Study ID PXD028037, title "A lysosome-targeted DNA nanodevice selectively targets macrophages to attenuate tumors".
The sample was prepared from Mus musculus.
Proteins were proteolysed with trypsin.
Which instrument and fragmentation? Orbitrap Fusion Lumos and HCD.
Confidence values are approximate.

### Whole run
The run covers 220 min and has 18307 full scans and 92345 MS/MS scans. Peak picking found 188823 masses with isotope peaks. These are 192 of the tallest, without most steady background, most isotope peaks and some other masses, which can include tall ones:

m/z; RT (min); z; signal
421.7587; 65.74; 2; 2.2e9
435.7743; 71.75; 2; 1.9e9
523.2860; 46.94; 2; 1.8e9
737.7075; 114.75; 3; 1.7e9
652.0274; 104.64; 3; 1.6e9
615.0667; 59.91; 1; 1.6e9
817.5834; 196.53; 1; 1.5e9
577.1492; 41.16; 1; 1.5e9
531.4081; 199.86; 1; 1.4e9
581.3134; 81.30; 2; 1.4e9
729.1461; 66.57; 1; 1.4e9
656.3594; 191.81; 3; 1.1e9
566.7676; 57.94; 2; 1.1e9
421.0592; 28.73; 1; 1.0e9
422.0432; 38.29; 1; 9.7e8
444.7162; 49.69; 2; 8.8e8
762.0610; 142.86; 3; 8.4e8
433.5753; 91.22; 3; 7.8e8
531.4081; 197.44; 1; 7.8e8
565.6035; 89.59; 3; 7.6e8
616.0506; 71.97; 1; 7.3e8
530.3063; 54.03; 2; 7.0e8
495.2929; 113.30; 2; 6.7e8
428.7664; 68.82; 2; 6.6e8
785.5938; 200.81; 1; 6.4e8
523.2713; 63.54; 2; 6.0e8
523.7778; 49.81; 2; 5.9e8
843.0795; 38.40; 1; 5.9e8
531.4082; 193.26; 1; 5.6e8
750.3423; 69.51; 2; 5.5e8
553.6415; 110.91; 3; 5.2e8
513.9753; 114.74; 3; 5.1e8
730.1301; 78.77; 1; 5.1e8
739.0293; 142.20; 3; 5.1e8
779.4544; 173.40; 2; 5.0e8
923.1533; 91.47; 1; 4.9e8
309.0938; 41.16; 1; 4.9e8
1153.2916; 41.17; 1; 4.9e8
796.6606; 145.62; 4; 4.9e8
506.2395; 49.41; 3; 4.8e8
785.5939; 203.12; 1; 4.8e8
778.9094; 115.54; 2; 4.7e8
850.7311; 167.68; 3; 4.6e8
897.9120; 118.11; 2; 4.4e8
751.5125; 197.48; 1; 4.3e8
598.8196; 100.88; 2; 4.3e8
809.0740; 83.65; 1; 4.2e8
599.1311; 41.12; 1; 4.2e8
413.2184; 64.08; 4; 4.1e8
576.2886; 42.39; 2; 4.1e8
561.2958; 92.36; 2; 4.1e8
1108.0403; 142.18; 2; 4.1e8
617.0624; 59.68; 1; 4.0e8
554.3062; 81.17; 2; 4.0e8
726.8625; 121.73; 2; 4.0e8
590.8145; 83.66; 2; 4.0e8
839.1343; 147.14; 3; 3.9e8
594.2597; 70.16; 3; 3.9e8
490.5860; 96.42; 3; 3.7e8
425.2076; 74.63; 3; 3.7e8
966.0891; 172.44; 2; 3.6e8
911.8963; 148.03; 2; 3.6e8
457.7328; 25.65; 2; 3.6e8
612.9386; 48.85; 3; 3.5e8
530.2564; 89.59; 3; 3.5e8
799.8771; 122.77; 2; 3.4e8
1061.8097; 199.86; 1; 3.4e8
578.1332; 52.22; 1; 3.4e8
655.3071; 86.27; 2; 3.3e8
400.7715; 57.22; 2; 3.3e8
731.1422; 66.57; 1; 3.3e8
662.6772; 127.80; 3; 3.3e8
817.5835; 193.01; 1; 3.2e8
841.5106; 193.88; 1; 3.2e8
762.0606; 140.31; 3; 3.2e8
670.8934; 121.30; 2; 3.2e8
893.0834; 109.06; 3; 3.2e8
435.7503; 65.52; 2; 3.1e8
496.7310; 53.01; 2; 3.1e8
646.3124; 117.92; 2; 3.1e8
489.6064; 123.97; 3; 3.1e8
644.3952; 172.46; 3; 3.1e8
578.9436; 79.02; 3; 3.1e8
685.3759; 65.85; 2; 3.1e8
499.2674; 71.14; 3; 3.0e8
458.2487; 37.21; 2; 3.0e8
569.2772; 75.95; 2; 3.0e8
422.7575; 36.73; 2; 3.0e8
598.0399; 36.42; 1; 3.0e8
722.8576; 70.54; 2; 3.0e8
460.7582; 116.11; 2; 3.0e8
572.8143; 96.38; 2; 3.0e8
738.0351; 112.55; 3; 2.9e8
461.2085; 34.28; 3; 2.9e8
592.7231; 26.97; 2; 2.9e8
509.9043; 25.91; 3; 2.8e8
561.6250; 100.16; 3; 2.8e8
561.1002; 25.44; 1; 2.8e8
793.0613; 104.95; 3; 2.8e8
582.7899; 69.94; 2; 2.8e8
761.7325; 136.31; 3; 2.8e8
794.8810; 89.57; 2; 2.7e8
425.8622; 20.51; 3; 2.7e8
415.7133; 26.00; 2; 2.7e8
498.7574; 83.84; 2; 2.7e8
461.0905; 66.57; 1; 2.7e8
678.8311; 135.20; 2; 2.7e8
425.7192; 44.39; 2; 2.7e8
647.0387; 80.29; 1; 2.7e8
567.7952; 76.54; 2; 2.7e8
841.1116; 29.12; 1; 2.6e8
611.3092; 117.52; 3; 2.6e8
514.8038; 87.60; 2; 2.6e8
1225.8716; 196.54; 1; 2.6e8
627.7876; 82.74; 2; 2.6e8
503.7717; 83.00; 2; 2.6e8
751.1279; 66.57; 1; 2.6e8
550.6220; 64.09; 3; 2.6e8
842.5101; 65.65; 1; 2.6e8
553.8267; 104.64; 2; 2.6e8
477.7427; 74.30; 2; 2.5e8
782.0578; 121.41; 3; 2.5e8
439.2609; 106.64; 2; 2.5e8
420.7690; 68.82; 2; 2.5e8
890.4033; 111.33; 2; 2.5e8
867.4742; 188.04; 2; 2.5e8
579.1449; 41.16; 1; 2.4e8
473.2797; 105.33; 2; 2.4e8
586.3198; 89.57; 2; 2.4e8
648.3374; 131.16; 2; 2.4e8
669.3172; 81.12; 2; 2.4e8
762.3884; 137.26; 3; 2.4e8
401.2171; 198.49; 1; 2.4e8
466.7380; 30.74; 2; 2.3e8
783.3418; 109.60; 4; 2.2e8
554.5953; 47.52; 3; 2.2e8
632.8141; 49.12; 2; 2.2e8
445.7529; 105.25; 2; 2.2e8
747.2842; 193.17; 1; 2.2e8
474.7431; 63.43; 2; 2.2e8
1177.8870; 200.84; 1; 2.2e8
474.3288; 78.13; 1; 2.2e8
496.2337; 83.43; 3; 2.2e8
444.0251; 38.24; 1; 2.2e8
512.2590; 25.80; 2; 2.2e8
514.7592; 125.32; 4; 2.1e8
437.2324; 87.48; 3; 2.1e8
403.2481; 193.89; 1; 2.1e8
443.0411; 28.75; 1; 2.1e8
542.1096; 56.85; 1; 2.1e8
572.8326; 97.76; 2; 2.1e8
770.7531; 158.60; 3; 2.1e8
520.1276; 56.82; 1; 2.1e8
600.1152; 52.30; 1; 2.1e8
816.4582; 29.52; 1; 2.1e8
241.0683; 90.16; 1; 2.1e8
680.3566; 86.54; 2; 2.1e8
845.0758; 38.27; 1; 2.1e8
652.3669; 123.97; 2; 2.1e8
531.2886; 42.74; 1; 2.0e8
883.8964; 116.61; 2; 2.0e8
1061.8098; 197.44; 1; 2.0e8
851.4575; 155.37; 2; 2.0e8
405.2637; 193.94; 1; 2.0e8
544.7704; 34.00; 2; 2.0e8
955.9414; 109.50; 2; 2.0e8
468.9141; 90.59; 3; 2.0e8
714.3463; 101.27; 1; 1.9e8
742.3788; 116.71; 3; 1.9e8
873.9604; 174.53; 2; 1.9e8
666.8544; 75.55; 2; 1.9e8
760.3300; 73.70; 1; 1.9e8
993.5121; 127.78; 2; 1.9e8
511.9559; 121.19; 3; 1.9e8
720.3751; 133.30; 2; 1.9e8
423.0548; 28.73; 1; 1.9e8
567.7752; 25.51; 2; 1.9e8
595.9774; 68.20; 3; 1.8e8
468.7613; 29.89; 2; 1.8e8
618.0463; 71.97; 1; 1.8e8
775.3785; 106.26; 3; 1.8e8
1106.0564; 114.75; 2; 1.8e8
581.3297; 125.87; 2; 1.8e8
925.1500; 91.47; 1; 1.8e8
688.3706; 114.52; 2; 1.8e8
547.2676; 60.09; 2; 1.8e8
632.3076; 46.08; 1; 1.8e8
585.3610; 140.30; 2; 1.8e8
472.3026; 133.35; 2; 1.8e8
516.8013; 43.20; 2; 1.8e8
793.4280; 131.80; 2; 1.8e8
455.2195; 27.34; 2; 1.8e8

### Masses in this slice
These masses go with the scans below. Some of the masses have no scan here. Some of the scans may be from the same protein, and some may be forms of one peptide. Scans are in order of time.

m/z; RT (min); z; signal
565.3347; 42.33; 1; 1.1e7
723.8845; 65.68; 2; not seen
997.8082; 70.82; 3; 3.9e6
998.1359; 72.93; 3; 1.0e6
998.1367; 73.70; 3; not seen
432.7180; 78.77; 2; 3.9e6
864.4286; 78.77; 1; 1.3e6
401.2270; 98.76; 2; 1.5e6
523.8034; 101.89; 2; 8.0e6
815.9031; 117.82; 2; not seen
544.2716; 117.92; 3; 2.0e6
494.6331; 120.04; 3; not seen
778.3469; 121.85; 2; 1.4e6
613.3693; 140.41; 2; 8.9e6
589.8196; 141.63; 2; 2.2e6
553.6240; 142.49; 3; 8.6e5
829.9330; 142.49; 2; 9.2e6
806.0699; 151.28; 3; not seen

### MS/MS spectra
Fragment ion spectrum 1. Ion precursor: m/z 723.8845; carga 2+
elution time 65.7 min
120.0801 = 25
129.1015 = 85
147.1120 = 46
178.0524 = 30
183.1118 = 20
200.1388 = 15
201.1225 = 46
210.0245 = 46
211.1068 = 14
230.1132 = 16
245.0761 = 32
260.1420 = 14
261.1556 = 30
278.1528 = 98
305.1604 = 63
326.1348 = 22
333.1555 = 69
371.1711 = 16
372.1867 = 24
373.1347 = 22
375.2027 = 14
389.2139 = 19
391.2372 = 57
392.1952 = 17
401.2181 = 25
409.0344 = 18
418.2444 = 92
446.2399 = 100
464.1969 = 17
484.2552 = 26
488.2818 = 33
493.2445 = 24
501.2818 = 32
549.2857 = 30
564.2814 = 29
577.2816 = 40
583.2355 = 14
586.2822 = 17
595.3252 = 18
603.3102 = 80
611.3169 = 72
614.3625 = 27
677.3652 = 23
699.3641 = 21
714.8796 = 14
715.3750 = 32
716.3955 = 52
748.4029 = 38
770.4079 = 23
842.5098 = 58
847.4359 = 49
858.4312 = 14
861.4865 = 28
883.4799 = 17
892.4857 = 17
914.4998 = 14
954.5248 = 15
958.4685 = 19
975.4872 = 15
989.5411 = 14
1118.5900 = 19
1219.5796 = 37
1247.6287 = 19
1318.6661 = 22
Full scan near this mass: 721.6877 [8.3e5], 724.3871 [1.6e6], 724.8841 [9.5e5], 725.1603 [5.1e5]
Candidates:
- KAEEQLALATNMK - 99%
Protein: Neutrophil cytosol factor 2 (Ncf2, O70145)
Matched peaks: y1-H2O 129.10, y1 147.11, b2-NH3 183.11, b2 200.14, y2-H2O 260.14, y2 278.15, y3 392.20, y4 493.24, y5 564.28, b5 586.28, y6 677.37, b6 699.36, parent-H2O^2 714.88, parent-NH3^2 715.38, y7 748.40, b7 770.41, y8 861.49, b8 883.48, b9 954.52, y9 989.54, y10 1118.59, y11 1247.63, y12 1318.67

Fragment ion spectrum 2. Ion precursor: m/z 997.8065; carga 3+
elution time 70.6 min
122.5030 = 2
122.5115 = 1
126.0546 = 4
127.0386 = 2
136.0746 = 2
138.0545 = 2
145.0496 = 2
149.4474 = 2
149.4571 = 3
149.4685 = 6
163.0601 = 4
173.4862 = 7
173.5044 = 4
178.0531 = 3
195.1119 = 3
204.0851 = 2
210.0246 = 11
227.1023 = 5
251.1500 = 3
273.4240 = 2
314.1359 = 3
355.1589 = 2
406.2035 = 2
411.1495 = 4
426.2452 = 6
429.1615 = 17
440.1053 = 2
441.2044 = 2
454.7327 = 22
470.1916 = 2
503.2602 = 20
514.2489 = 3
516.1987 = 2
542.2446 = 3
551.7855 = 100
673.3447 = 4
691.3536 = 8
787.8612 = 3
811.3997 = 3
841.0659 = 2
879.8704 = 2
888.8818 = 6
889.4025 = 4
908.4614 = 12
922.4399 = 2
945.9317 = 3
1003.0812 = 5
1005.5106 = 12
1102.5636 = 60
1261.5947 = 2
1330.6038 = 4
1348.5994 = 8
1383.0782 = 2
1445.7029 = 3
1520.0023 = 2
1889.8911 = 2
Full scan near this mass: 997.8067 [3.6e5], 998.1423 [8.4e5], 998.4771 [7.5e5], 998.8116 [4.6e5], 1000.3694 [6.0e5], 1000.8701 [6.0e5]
Candidates:
- IHPQSQPQEDTSPESDIPPPPNSSPPGR - 90%
Protein: Neutrophil cytosol factor 2 (Ncf2, O70145)
Matched peaks: int PP 195.11, int PE 227.10, b2 251.15, int SPE 314.14, int PQE 355.16, y8^2 406.20, y4 426.25, int PESD 429.16, y9^2 454.73, int PQED 470.19, y10^2 503.26, b9-H2O^2 514.25, int PESDI 542.24, y11^2 551.79, b6-H2O 673.34, b6 691.35, b14^2 787.86, y8 811.40, b16-H2O^2 879.87, b16^2 888.88, y9 908.46, y10 1005.51, y11 1102.56, b11 1261.59, b12-H2O 1330.60, b12 1348.60

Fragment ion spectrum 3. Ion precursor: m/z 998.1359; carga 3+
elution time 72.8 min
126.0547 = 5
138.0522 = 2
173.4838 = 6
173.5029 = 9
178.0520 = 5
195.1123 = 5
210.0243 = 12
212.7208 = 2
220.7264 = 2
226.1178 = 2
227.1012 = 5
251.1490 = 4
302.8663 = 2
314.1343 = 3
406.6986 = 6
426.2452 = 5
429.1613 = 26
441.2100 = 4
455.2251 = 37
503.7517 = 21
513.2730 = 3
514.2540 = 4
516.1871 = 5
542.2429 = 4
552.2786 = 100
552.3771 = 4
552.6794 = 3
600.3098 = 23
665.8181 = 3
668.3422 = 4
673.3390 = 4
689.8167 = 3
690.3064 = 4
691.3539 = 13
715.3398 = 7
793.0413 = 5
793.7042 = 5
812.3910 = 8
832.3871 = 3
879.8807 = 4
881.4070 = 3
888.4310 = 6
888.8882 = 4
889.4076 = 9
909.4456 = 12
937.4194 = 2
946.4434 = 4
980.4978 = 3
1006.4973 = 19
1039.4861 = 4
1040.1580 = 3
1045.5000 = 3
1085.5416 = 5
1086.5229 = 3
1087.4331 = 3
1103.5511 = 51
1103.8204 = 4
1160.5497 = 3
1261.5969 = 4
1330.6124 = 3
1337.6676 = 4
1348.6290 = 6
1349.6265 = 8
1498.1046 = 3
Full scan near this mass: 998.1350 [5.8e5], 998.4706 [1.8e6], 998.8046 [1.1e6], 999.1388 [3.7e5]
Compared with scan 2, the neutral mass is about 0.99 Da heavier. Shared peaks include that scan's b2, b6, b11, b12, b16^2 and y4. Moved by the same mass, divided by the ion's charge: scan 2's y8 to 812.39, y8^2 to 406.70, y9 to 909.45, y9^2 to 455.23, y10 to 1006.50.
Candidates:
- IHPQSQPQEDTSPESDIPPPPN[Deamidated]SSPPGR - 99%
Protein: Neutrophil cytosol factor 2 (Ncf2, O70145)
Matched peaks: int PP 195.11, int PQ 226.12, int PE 227.10, b2 251.15, int SPE 314.13, y8^2 406.70, y4 426.25, int PESD 429.16, int PQSQ 441.21, y9^2 455.23, y10^2 503.75, y5 513.27, b9-H2O^2 514.25, int PESDI 542.24, y11^2 552.28, y6 600.31, b6-H2O 673.34, b6 691.35, y7 715.34, y8 812.39, b16-H2O^2 879.88, b16^2 888.89, y9 909.45, y10 1006.50, b9 1045.50, y11-H2O 1085.54, y11-NH3 1086.52, y11 1103.55, b11 1261.60, b12-H2O 1330.61, b12 1348.63, b12 M+1 1349.63

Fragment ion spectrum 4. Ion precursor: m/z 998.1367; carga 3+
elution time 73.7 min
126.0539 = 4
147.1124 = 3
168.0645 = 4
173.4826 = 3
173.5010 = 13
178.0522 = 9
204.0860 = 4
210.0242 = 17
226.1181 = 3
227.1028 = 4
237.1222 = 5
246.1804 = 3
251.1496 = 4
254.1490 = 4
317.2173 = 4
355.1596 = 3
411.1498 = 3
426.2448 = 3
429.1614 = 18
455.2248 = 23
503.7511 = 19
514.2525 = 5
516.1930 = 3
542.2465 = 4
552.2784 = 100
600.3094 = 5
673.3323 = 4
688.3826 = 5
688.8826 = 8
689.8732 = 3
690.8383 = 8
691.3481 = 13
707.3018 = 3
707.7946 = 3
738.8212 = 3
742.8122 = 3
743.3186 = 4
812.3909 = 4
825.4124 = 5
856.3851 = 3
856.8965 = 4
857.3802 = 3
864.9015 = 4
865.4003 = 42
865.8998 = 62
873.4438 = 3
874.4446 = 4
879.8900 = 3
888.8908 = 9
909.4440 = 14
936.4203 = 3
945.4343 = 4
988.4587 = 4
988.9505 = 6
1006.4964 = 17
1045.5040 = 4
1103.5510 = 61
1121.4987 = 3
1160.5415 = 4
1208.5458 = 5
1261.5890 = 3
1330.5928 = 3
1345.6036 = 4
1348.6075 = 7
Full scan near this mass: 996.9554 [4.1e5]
The same precursor as scan 3. The peaks in common include that scan's y6, y8, y9, y9^2, y10, y10^2, y11 and y11^2.
Candidates:
- IHPQSQPQEDTSPESDIPPPPN[Deamidated]SSPPGR - 90%
Protein: Neutrophil cytosol factor 2 (Ncf2, O70145)
Matched peaks: int PQ 226.12, int PE 227.10, b2 251.15, int PQE 355.16, y4 426.24, int PESD 429.16, y9^2 455.22, y10^2 503.75, b9-H2O^2 514.25, int PESDI 542.25, y11^2 552.28, y6 600.31, b6-H2O 673.33, b6 691.35, y8 812.39, b16-H2O^2 879.89, b16^2 888.89, y9 909.44, b17-H2O^2 936.42, b17^2 945.43, y10 1006.50, b9 1045.50, y11 1103.55, b10 1160.54, b11 1261.59, b12-H2O 1330.59, b12 1348.61

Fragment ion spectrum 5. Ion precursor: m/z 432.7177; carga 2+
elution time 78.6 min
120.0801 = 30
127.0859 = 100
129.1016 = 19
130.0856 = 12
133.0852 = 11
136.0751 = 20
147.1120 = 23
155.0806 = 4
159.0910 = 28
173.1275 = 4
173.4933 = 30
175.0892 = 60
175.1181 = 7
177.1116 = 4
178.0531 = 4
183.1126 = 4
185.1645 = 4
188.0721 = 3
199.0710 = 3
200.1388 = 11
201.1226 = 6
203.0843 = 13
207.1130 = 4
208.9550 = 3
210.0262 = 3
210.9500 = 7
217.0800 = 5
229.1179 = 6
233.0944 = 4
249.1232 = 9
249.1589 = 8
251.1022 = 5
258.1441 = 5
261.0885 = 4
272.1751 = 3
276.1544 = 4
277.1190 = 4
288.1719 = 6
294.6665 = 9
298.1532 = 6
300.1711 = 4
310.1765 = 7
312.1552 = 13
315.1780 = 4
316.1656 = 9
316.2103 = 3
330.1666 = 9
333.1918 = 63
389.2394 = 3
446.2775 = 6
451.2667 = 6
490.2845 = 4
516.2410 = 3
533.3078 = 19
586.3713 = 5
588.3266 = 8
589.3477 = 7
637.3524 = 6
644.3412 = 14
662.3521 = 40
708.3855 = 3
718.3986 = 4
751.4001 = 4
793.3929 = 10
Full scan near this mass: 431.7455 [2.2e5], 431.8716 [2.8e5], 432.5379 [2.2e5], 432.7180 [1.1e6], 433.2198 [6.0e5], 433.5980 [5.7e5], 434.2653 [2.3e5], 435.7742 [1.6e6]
Candidates:
- AMESIWK - 99%
Protein: Neutrophil cytosol factor 2 (Ncf2, O70145)
Matched peaks: y1-H2O 129.10, y1-NH3 130.09, y1 147.11, W immonium 159.09, a2 175.09, b2 203.08, int ESI-H2O 312.16, y2-NH3 316.17, int ESI 330.17, y2 333.19, y3 446.28, int ESIW 516.24, y4 533.31, y5-H2O 644.34, y5 662.35, y6 793.39

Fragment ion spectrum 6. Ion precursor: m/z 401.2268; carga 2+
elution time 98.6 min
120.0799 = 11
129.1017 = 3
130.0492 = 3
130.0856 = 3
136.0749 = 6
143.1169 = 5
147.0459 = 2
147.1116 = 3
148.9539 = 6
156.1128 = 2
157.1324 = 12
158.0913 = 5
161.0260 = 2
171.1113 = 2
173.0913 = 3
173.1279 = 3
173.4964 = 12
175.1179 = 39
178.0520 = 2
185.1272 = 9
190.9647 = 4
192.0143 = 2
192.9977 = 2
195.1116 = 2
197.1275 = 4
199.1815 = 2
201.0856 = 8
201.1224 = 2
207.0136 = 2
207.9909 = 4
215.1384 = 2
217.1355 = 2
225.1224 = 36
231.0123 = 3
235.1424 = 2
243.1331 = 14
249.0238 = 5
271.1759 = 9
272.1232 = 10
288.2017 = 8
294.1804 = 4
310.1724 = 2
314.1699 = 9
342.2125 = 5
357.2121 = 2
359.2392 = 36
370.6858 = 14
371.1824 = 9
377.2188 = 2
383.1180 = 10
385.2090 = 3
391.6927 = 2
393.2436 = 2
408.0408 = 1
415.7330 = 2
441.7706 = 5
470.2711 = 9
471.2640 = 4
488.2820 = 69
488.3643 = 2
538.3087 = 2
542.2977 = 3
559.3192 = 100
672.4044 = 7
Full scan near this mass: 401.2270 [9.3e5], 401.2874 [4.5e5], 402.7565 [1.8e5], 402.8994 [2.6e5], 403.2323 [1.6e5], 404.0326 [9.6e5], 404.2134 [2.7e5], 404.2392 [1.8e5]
Candidates:
- [Acetyl]-SLAEAIR - 99%
Protein: Neutrophil cytosol factor 2 (Ncf2, O70145)
Matched peaks: b1 130.05, int LA-CO 157.13, y1-NH3 158.09, int AE-CO 173.09, y1 175.12, int LA 185.13, int AE 201.09, a2 215.14, b2-H2O 225.12, b2 243.13, y2-NH3 271.18, int AEA 272.12, y2 288.20, b3 314.17, y3-NH3 342.21, y3 359.24, int LAEA 385.21, y4-H2O 470.27, y4 488.28, y5 559.32, y6 672.40

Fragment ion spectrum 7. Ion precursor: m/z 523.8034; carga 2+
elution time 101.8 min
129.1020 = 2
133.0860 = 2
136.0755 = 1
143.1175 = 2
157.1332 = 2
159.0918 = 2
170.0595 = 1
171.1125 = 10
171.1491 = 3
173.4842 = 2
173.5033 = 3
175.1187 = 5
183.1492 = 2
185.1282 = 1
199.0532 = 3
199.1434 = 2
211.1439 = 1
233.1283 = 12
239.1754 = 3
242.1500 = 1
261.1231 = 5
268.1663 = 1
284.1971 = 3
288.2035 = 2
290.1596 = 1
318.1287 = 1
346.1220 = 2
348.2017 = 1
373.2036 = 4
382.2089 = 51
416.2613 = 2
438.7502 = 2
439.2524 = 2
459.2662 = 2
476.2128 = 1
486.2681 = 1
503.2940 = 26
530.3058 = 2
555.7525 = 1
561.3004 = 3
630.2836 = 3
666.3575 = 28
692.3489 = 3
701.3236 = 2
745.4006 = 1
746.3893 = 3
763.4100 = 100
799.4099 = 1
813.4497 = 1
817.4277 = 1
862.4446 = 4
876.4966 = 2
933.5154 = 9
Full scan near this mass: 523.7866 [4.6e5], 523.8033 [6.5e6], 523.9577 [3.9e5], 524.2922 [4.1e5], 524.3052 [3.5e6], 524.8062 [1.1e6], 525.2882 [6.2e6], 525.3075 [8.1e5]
Candidates:
- LGLPYSQLR - 99%
Protein: Neutrophil cytosol factor 2 (Ncf2, O70145)
Matched peaks: Y immonium 136.08, a2 143.12, b2 171.11, y1 175.12, int LP-CO 183.15, int LP 211.14, int PY-CO 233.13, int QL 242.15, int PY 261.12, int GLP 268.17, b3 284.20, y2 288.20, y6-H2O^2 373.20, y6^2 382.21, y3 416.26, y7^2 438.75, y7^2 M+1 439.25, int PYSQ 476.21, y4-NH3 486.27, y4 503.29, y5 666.36, y6-H2O 745.40, y6-NH3 746.39, y6 763.41, y7 876.50, y8 933.52

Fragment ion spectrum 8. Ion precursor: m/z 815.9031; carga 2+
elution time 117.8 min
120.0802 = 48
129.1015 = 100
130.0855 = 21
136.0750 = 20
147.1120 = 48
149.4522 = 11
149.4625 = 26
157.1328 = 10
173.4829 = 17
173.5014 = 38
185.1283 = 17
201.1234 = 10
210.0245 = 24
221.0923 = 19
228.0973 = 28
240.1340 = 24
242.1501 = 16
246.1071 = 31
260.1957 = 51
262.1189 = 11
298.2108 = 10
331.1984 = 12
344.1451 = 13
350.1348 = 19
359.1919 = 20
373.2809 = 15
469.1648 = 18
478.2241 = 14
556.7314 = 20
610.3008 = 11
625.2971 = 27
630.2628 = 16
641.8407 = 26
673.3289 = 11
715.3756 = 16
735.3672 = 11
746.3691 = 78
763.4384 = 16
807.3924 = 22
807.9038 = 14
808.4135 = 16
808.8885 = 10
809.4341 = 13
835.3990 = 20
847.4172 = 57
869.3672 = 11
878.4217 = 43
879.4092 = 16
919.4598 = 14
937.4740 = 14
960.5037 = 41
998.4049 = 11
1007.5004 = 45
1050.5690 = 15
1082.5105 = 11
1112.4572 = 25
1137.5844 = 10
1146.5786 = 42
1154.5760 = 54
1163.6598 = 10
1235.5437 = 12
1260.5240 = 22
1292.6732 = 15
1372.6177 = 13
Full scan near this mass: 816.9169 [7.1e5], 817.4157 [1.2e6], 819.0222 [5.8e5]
Candidates:
- DSHELLLLSEESMK - 90%
Protein: Neutrophil cytosol factor 2 (Ncf2, O70145)
Matched peaks: y1-H2O 129.10, y1-NH3 130.09, y1 147.11, b4 469.16, parent-NH3^2 807.39, b7 808.41, y8-NH3 919.46, b10 1137.58

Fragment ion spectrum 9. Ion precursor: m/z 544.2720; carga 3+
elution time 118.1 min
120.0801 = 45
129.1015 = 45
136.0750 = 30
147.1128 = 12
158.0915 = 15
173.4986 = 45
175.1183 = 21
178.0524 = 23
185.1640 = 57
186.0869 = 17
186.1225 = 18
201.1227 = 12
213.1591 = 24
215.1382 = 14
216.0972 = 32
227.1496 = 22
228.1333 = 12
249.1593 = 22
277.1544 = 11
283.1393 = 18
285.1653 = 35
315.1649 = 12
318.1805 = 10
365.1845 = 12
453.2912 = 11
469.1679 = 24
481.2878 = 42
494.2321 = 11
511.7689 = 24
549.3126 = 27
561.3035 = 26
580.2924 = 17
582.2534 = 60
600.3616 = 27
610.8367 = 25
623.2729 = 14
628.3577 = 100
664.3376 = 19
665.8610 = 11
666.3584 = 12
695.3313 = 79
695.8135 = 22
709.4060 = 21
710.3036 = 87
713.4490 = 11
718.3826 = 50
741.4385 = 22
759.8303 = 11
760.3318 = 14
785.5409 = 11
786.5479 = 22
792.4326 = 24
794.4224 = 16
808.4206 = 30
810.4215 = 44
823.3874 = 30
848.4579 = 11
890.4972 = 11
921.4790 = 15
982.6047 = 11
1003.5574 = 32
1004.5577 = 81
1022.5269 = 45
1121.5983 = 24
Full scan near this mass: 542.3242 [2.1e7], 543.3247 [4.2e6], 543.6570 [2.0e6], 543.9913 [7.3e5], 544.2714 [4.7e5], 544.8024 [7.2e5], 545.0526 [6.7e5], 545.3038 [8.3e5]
The same neutral mass as scan 8, at another charge and at about the same time. The peaks in common include that scan's b4, b7 and y1.
Candidates:
- DSHELLLLSEESMK - 99%
Protein: Neutrophil cytosol factor 2 (Ncf2, O70145)
Matched peaks: y1-H2O 129.10, y1 147.11, y3 365.18, b4 469.17, y4 494.23, b5 582.25, y5 623.27, b6 695.33, y6 710.30, b7 808.42, y7 823.39
Likely interfering peptide: RQPVFISQVVTEKDFLNR, 4+, precursor 544.80. Ions: y1 175.12, b2 285.17, b4 481.29, y4 549.31, b5 628.36, y5 664.34, b6 741.44, y6 792.43, y7 921.48, y8 1022.53, y9 1121.60

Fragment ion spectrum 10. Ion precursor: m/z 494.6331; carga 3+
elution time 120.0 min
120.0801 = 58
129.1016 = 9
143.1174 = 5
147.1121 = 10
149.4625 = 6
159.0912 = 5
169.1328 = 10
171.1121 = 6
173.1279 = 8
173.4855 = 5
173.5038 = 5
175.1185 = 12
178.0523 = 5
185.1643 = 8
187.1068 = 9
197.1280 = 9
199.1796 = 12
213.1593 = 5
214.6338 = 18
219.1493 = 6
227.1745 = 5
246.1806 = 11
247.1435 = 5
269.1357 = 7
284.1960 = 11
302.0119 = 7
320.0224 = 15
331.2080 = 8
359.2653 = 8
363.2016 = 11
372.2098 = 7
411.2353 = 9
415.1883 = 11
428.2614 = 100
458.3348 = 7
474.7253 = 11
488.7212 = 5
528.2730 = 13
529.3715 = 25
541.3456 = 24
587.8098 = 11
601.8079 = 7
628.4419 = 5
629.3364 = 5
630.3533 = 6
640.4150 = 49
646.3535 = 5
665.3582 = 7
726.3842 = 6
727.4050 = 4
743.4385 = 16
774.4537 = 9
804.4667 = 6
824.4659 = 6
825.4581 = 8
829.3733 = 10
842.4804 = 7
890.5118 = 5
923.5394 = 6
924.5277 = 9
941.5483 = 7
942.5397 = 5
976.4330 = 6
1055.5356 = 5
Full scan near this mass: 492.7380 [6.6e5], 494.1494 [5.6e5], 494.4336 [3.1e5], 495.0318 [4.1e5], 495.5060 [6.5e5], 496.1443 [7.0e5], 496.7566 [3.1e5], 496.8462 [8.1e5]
Candidates:
- QKLFEPVVIPVGR - 99%
Protein: Neutrophil cytosol factor 2 (Ncf2, O70145)
Matched peaks: b2-H2O^2 120.08, int PV-CO 169.13, y1 175.12, int VI-CO 185.16, int PV 197.13, int VI 213.16, y4^2 214.63, y3 331.21, b6-H2O^2 363.20, b6^2 372.21, y4-NH3 411.24, y4 428.26, y5 541.35, b5-NH3 629.34, y6 640.42, b5 646.35, b6-NH3 726.38, b7-H2O 824.47, b7-NH3 825.46, b7 842.48, b8-H2O 923.54, b8-NH3 924.53, b8 941.55

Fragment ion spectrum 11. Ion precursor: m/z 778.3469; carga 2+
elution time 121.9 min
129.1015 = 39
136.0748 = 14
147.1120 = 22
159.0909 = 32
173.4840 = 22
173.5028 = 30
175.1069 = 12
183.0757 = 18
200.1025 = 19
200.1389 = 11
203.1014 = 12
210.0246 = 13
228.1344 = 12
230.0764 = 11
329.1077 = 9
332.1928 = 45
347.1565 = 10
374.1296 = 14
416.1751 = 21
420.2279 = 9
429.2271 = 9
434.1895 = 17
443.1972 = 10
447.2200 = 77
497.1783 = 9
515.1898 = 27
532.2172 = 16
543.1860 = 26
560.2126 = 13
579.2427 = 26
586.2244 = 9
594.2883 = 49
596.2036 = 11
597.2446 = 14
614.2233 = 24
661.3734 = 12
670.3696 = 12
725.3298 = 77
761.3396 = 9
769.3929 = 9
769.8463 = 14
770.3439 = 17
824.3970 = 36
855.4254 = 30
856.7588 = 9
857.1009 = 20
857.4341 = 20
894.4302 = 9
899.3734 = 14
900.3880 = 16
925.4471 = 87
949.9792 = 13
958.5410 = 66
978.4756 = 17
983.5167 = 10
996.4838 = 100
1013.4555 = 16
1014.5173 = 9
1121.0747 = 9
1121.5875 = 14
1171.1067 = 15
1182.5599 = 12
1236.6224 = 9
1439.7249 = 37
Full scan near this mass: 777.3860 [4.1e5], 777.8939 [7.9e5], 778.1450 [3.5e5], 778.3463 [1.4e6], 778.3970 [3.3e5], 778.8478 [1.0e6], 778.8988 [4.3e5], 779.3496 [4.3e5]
Candidates:
- GSDNWATVMFN[Deamidated]GQK - 99%
Protein: Neutrophil cytosol factor 2 (Ncf2, O70145)
Matched peaks: y1-H2O 129.10, y1 147.11, W immonium 159.09, int DN 230.08, y3 332.19, b4 374.13, y4 447.22, a5 532.22, b5-NH3 543.19, b5 560.21, y5 594.29, b6-NH3 614.22, y6 725.33, y7 824.40, y8 925.45, y9-H2O 978.48, y9 996.48, y10 1182.56

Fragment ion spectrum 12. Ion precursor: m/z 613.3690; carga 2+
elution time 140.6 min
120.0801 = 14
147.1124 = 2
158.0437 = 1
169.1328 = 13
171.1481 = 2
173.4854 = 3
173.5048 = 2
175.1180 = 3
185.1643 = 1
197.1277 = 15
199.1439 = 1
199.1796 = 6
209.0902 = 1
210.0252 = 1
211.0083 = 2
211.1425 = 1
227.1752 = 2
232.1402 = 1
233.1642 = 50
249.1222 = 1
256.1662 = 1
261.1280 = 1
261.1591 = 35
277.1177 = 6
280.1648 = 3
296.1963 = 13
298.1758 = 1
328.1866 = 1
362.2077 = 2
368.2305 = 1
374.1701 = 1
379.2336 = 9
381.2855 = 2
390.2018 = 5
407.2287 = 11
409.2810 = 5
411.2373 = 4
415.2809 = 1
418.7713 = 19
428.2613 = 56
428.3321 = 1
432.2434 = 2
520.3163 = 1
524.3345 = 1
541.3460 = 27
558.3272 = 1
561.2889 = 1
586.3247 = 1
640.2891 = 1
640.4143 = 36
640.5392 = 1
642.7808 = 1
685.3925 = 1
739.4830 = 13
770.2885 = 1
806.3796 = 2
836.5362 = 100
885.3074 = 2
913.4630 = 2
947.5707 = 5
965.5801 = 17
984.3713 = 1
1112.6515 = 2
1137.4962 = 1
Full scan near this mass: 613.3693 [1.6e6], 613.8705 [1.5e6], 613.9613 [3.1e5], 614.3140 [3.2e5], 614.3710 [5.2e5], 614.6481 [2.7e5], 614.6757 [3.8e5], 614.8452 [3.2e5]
Against scan 10, this peptide measures about 256.15 Da lighter. The peaks in common include scan 10's y1, y4, y5 and y6. Moved by the same mass: scan 10's b5 to 390.20 (b3 here), b7 to 586.32 (b5 here), b8 to 685.39 (b6 here).
Candidates:
- LFEPVVIPVGR - 99%
Protein: Neutrophil cytosol factor 2 (Ncf2, O70145)
Matched peaks: F immonium 120.08, int PV-CO 169.13, int VV-CO 171.15, y1 175.12, int PV 197.13, int VV 199.14, int IP 211.14, y2 232.14, a2 233.16, int FE-CO 249.12, b2 261.16, int FE 277.12, int PVV 296.20, a3 362.21, int FEP 374.17, b3 390.20, int PVVI 409.28, y4-NH3 411.24, y8^2 418.77, y4 428.26, y5 541.35, a5 558.33, b5 586.32, y6 640.41, b6 685.39, y7 739.48, y8 836.54, y9-H2O 947.57, y9 965.58, y10 1112.65

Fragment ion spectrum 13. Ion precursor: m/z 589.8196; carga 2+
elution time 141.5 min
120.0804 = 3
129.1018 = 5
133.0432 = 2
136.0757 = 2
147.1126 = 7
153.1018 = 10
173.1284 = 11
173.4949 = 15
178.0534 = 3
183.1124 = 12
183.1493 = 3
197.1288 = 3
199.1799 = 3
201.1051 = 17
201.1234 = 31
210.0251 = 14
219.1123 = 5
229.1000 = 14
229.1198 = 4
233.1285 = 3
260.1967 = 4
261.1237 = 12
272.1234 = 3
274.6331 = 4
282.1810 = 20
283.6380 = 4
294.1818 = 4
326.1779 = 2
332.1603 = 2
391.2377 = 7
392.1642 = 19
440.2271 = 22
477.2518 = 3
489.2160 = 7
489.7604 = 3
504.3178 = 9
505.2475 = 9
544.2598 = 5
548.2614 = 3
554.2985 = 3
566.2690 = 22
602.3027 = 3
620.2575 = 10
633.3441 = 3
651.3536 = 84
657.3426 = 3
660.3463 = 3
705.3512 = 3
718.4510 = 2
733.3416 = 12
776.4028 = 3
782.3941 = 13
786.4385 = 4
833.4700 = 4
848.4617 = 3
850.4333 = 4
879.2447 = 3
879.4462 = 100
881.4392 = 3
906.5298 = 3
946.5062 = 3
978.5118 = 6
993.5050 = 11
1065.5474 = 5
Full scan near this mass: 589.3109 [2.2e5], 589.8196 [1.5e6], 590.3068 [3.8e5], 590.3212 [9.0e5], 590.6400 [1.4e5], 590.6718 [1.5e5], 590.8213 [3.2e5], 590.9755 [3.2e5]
Candidates:
- LSVPMPYMLK - 99%
Protein: Neutrophil cytosol factor 2 (Ncf2, O70145)
Matched peaks: y1-H2O 129.10, Y immonium 136.08, y1 147.11, a2 173.13, b2-H2O 183.11, int VP 197.13, int PM-CO 201.11, b2 201.12, int PM 229.10, int PY-CO 233.13, y2 260.20, int PY 261.12, b3-H2O 282.18, y5^2 326.18, y3 391.24, int MPY 392.16, y7^2 440.23, int PMPY 489.22, y8^2 489.76, int PYML 505.25, y4 554.30, int PMPYM 620.26, y5 651.35, int PMPYML 733.34, y6 782.39, y7 879.45, y8 978.51, y9 1065.55
Likely interfering peptide: HVNTNPLC[Carbamidomethyl]DLTPIFK, 3+, precursor 590.31. Ions: y2 294.18, y4 504.32, b5 566.27, y6 718.45, b7 776.40, y8 993.51

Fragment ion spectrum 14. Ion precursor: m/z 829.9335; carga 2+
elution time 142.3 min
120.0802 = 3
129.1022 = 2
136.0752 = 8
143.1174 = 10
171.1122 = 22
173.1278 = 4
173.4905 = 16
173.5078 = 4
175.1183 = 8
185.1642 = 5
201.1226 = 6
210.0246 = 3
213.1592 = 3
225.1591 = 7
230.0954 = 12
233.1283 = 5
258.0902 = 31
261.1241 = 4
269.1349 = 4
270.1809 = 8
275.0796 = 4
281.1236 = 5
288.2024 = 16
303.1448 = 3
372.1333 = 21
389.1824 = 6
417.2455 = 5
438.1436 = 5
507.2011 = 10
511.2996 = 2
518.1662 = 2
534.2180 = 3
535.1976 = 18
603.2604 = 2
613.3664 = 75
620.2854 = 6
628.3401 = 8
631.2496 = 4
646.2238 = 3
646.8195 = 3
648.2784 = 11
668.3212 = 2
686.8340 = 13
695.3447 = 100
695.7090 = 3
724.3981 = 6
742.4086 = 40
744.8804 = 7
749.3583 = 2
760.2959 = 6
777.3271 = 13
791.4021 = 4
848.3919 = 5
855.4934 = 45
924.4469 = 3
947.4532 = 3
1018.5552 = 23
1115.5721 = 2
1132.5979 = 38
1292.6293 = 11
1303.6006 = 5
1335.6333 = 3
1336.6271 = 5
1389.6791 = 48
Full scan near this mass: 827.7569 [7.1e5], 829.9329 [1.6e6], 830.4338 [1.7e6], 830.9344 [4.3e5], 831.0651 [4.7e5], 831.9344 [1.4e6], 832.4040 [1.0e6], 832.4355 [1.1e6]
Candidates:
- GLVPC[Carbamidomethyl]NYLEPVELR - 99%
Protein: Neutrophil cytosol factor 2 (Ncf2, O70145)
Matched peaks: Y immonium 136.08, a2 143.12, b2 171.11, y1 175.12, int LV-CO 185.16, int LV 213.16, int PC[Carbamidomethyl]-CO 230.10, int PC[Carbamidomethyl] 258.09, b3 270.18, int C[Carbamidomethyl]N 275.08, y2 288.20, int PC[Carbamidomethyl]N 372.13, y3 417.25, int C[Carbamidomethyl]NY 438.14, int PC[Carbamidomethyl]NY 535.20, y5 613.37, y10^2 646.82, int PC[Carbamidomethyl]NYL 648.28, y11-NH3^2 686.83, y11^2 695.34, y6-H2O 724.40, y6 742.41, y12^2 744.88, int PC[Carbamidomethyl]NYLE 777.33, y7 855.49, y8 1018.56, y9-NH3 1115.57, y9 1132.60, y10 1292.63, y11 1389.68

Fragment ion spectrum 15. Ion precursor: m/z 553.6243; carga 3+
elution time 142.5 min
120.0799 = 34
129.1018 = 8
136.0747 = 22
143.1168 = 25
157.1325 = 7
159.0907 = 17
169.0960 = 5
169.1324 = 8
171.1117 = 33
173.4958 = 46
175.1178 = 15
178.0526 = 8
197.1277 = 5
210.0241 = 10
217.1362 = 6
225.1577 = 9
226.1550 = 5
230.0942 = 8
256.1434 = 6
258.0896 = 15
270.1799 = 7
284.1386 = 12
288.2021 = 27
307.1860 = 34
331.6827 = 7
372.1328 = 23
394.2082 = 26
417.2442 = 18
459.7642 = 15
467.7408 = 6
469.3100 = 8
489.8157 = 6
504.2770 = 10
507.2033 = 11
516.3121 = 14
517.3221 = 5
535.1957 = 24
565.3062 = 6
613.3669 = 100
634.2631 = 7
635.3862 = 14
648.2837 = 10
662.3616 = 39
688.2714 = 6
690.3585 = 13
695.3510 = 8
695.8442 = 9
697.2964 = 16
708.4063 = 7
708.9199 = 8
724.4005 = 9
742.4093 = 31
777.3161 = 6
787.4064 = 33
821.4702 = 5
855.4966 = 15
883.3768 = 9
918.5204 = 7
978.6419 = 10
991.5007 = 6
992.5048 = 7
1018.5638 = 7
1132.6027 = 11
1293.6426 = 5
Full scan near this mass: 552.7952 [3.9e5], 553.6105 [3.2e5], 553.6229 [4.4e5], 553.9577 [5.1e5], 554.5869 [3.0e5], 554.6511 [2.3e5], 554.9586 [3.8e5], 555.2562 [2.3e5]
The same neutral mass as scan 14, at another charge and at about the same time. The peaks in common include that scan's y2, y3, y5, y6, y7, y8, y9 and y11^2.
Candidates:
- GLVPC[Carbamidomethyl]NYLEPVELR - 99%
Protein: Neutrophil cytosol factor 2 (Ncf2, O70145)
Matched peaks: Y immonium 136.07, a2 143.12, b2 171.11, y1 175.12, b3 270.18, y2 288.20, y5^2 307.19, int PC[Carbamidomethyl]N 372.13, y3 417.24, y4 516.31, int PC[Carbamidomethyl]NY 535.20, y5 613.37, int PC[Carbamidomethyl]NYL 648.28, y11^2 695.35, y6-H2O 724.40, y6 742.41, int PC[Carbamidomethyl]NYLE 777.32, y7 855.50, y8 1018.56, y9 1132.60

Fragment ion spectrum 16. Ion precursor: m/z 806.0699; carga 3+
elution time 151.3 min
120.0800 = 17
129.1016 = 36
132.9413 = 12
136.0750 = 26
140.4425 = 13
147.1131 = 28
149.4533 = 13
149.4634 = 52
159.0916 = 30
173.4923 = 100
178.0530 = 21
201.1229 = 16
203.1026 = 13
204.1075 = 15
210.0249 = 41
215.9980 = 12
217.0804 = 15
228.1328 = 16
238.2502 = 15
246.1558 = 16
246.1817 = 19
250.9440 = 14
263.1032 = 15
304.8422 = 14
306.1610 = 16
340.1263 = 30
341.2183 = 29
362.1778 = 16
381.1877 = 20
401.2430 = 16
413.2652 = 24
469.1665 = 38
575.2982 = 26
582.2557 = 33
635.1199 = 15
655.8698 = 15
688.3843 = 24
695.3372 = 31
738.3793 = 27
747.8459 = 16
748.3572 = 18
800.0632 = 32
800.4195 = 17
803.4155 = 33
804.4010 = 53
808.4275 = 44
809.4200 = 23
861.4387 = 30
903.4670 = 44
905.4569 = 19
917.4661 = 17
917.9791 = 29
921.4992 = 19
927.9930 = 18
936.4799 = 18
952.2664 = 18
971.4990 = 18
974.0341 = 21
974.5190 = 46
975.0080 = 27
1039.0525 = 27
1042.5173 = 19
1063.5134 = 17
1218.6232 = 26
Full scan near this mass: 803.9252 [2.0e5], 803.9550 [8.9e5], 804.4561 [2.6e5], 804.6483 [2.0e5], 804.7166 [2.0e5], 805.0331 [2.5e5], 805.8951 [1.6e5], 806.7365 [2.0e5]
Candidates:
- DSHELLLLSEESMKDAWGQVK isolated at M+1 - 99%
Protein: Neutrophil cytosol factor 2 (Ncf2, O70145)
Matched peaks: y1-H2O 129.10, y1 147.11, W immonium 159.09, y2 246.18, b3 340.13, b4 469.17, y10^2 575.30, b5 582.26, y6 688.38, b6 695.34, y19^3 738.38, y13^2 747.85, parent-NH3^3 800.06, y7 803.42, y14^2 804.40, b7 808.43, y16^2 917.47, b8 921.50, y17^2 974.03

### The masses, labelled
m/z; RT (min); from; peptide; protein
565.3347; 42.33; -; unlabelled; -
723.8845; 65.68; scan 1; KAEEQLALATNMK; Ncf2
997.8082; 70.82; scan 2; IHPQSQPQEDTSPESDIPPPPNSSPPGR; Ncf2
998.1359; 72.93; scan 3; IHPQSQPQEDTSPESDIPPPPN[Deamidated]SSPPGR; Ncf2
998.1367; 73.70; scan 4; IHPQSQPQEDTSPESDIPPPPN[Deamidated]SSPPGR; Ncf2
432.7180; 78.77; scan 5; AMESIWK; Ncf2
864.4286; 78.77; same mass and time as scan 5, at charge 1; AMESIWK; Ncf2
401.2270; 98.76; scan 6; [Acetyl]-SLAEAIR; Ncf2
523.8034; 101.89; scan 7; LGLPYSQLR; Ncf2
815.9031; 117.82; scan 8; DSHELLLLSEESMK; Ncf2
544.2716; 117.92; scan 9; DSHELLLLSEESMK; Ncf2
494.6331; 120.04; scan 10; QKLFEPVVIPVGR; Ncf2
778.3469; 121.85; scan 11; GSDNWATVMFN[Deamidated]GQK; Ncf2
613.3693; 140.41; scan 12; LFEPVVIPVGR; Ncf2
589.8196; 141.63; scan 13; LSVPMPYMLK; Ncf2
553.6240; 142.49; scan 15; GLVPC[Carbamidomethyl]NYLEPVELR; Ncf2
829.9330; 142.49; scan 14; GLVPC[Carbamidomethyl]NYLEPVELR; Ncf2
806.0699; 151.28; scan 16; DSHELLLLSEESMKDAWGQVK isolated at M+1; Ncf2

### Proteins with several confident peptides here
- Scans 1, 2, 3, 4, 5, 6, 7, 8, 9, 10, 11, 12, 13, 14, 15 and 16: 12 peptides of Neutrophil cytosol factor 2 (Ncf2, O70145). These scans cover residues 2-8, 139-151, 162-181, 273-328, 345-354, 367-375 and 397-417 of its 525 residues.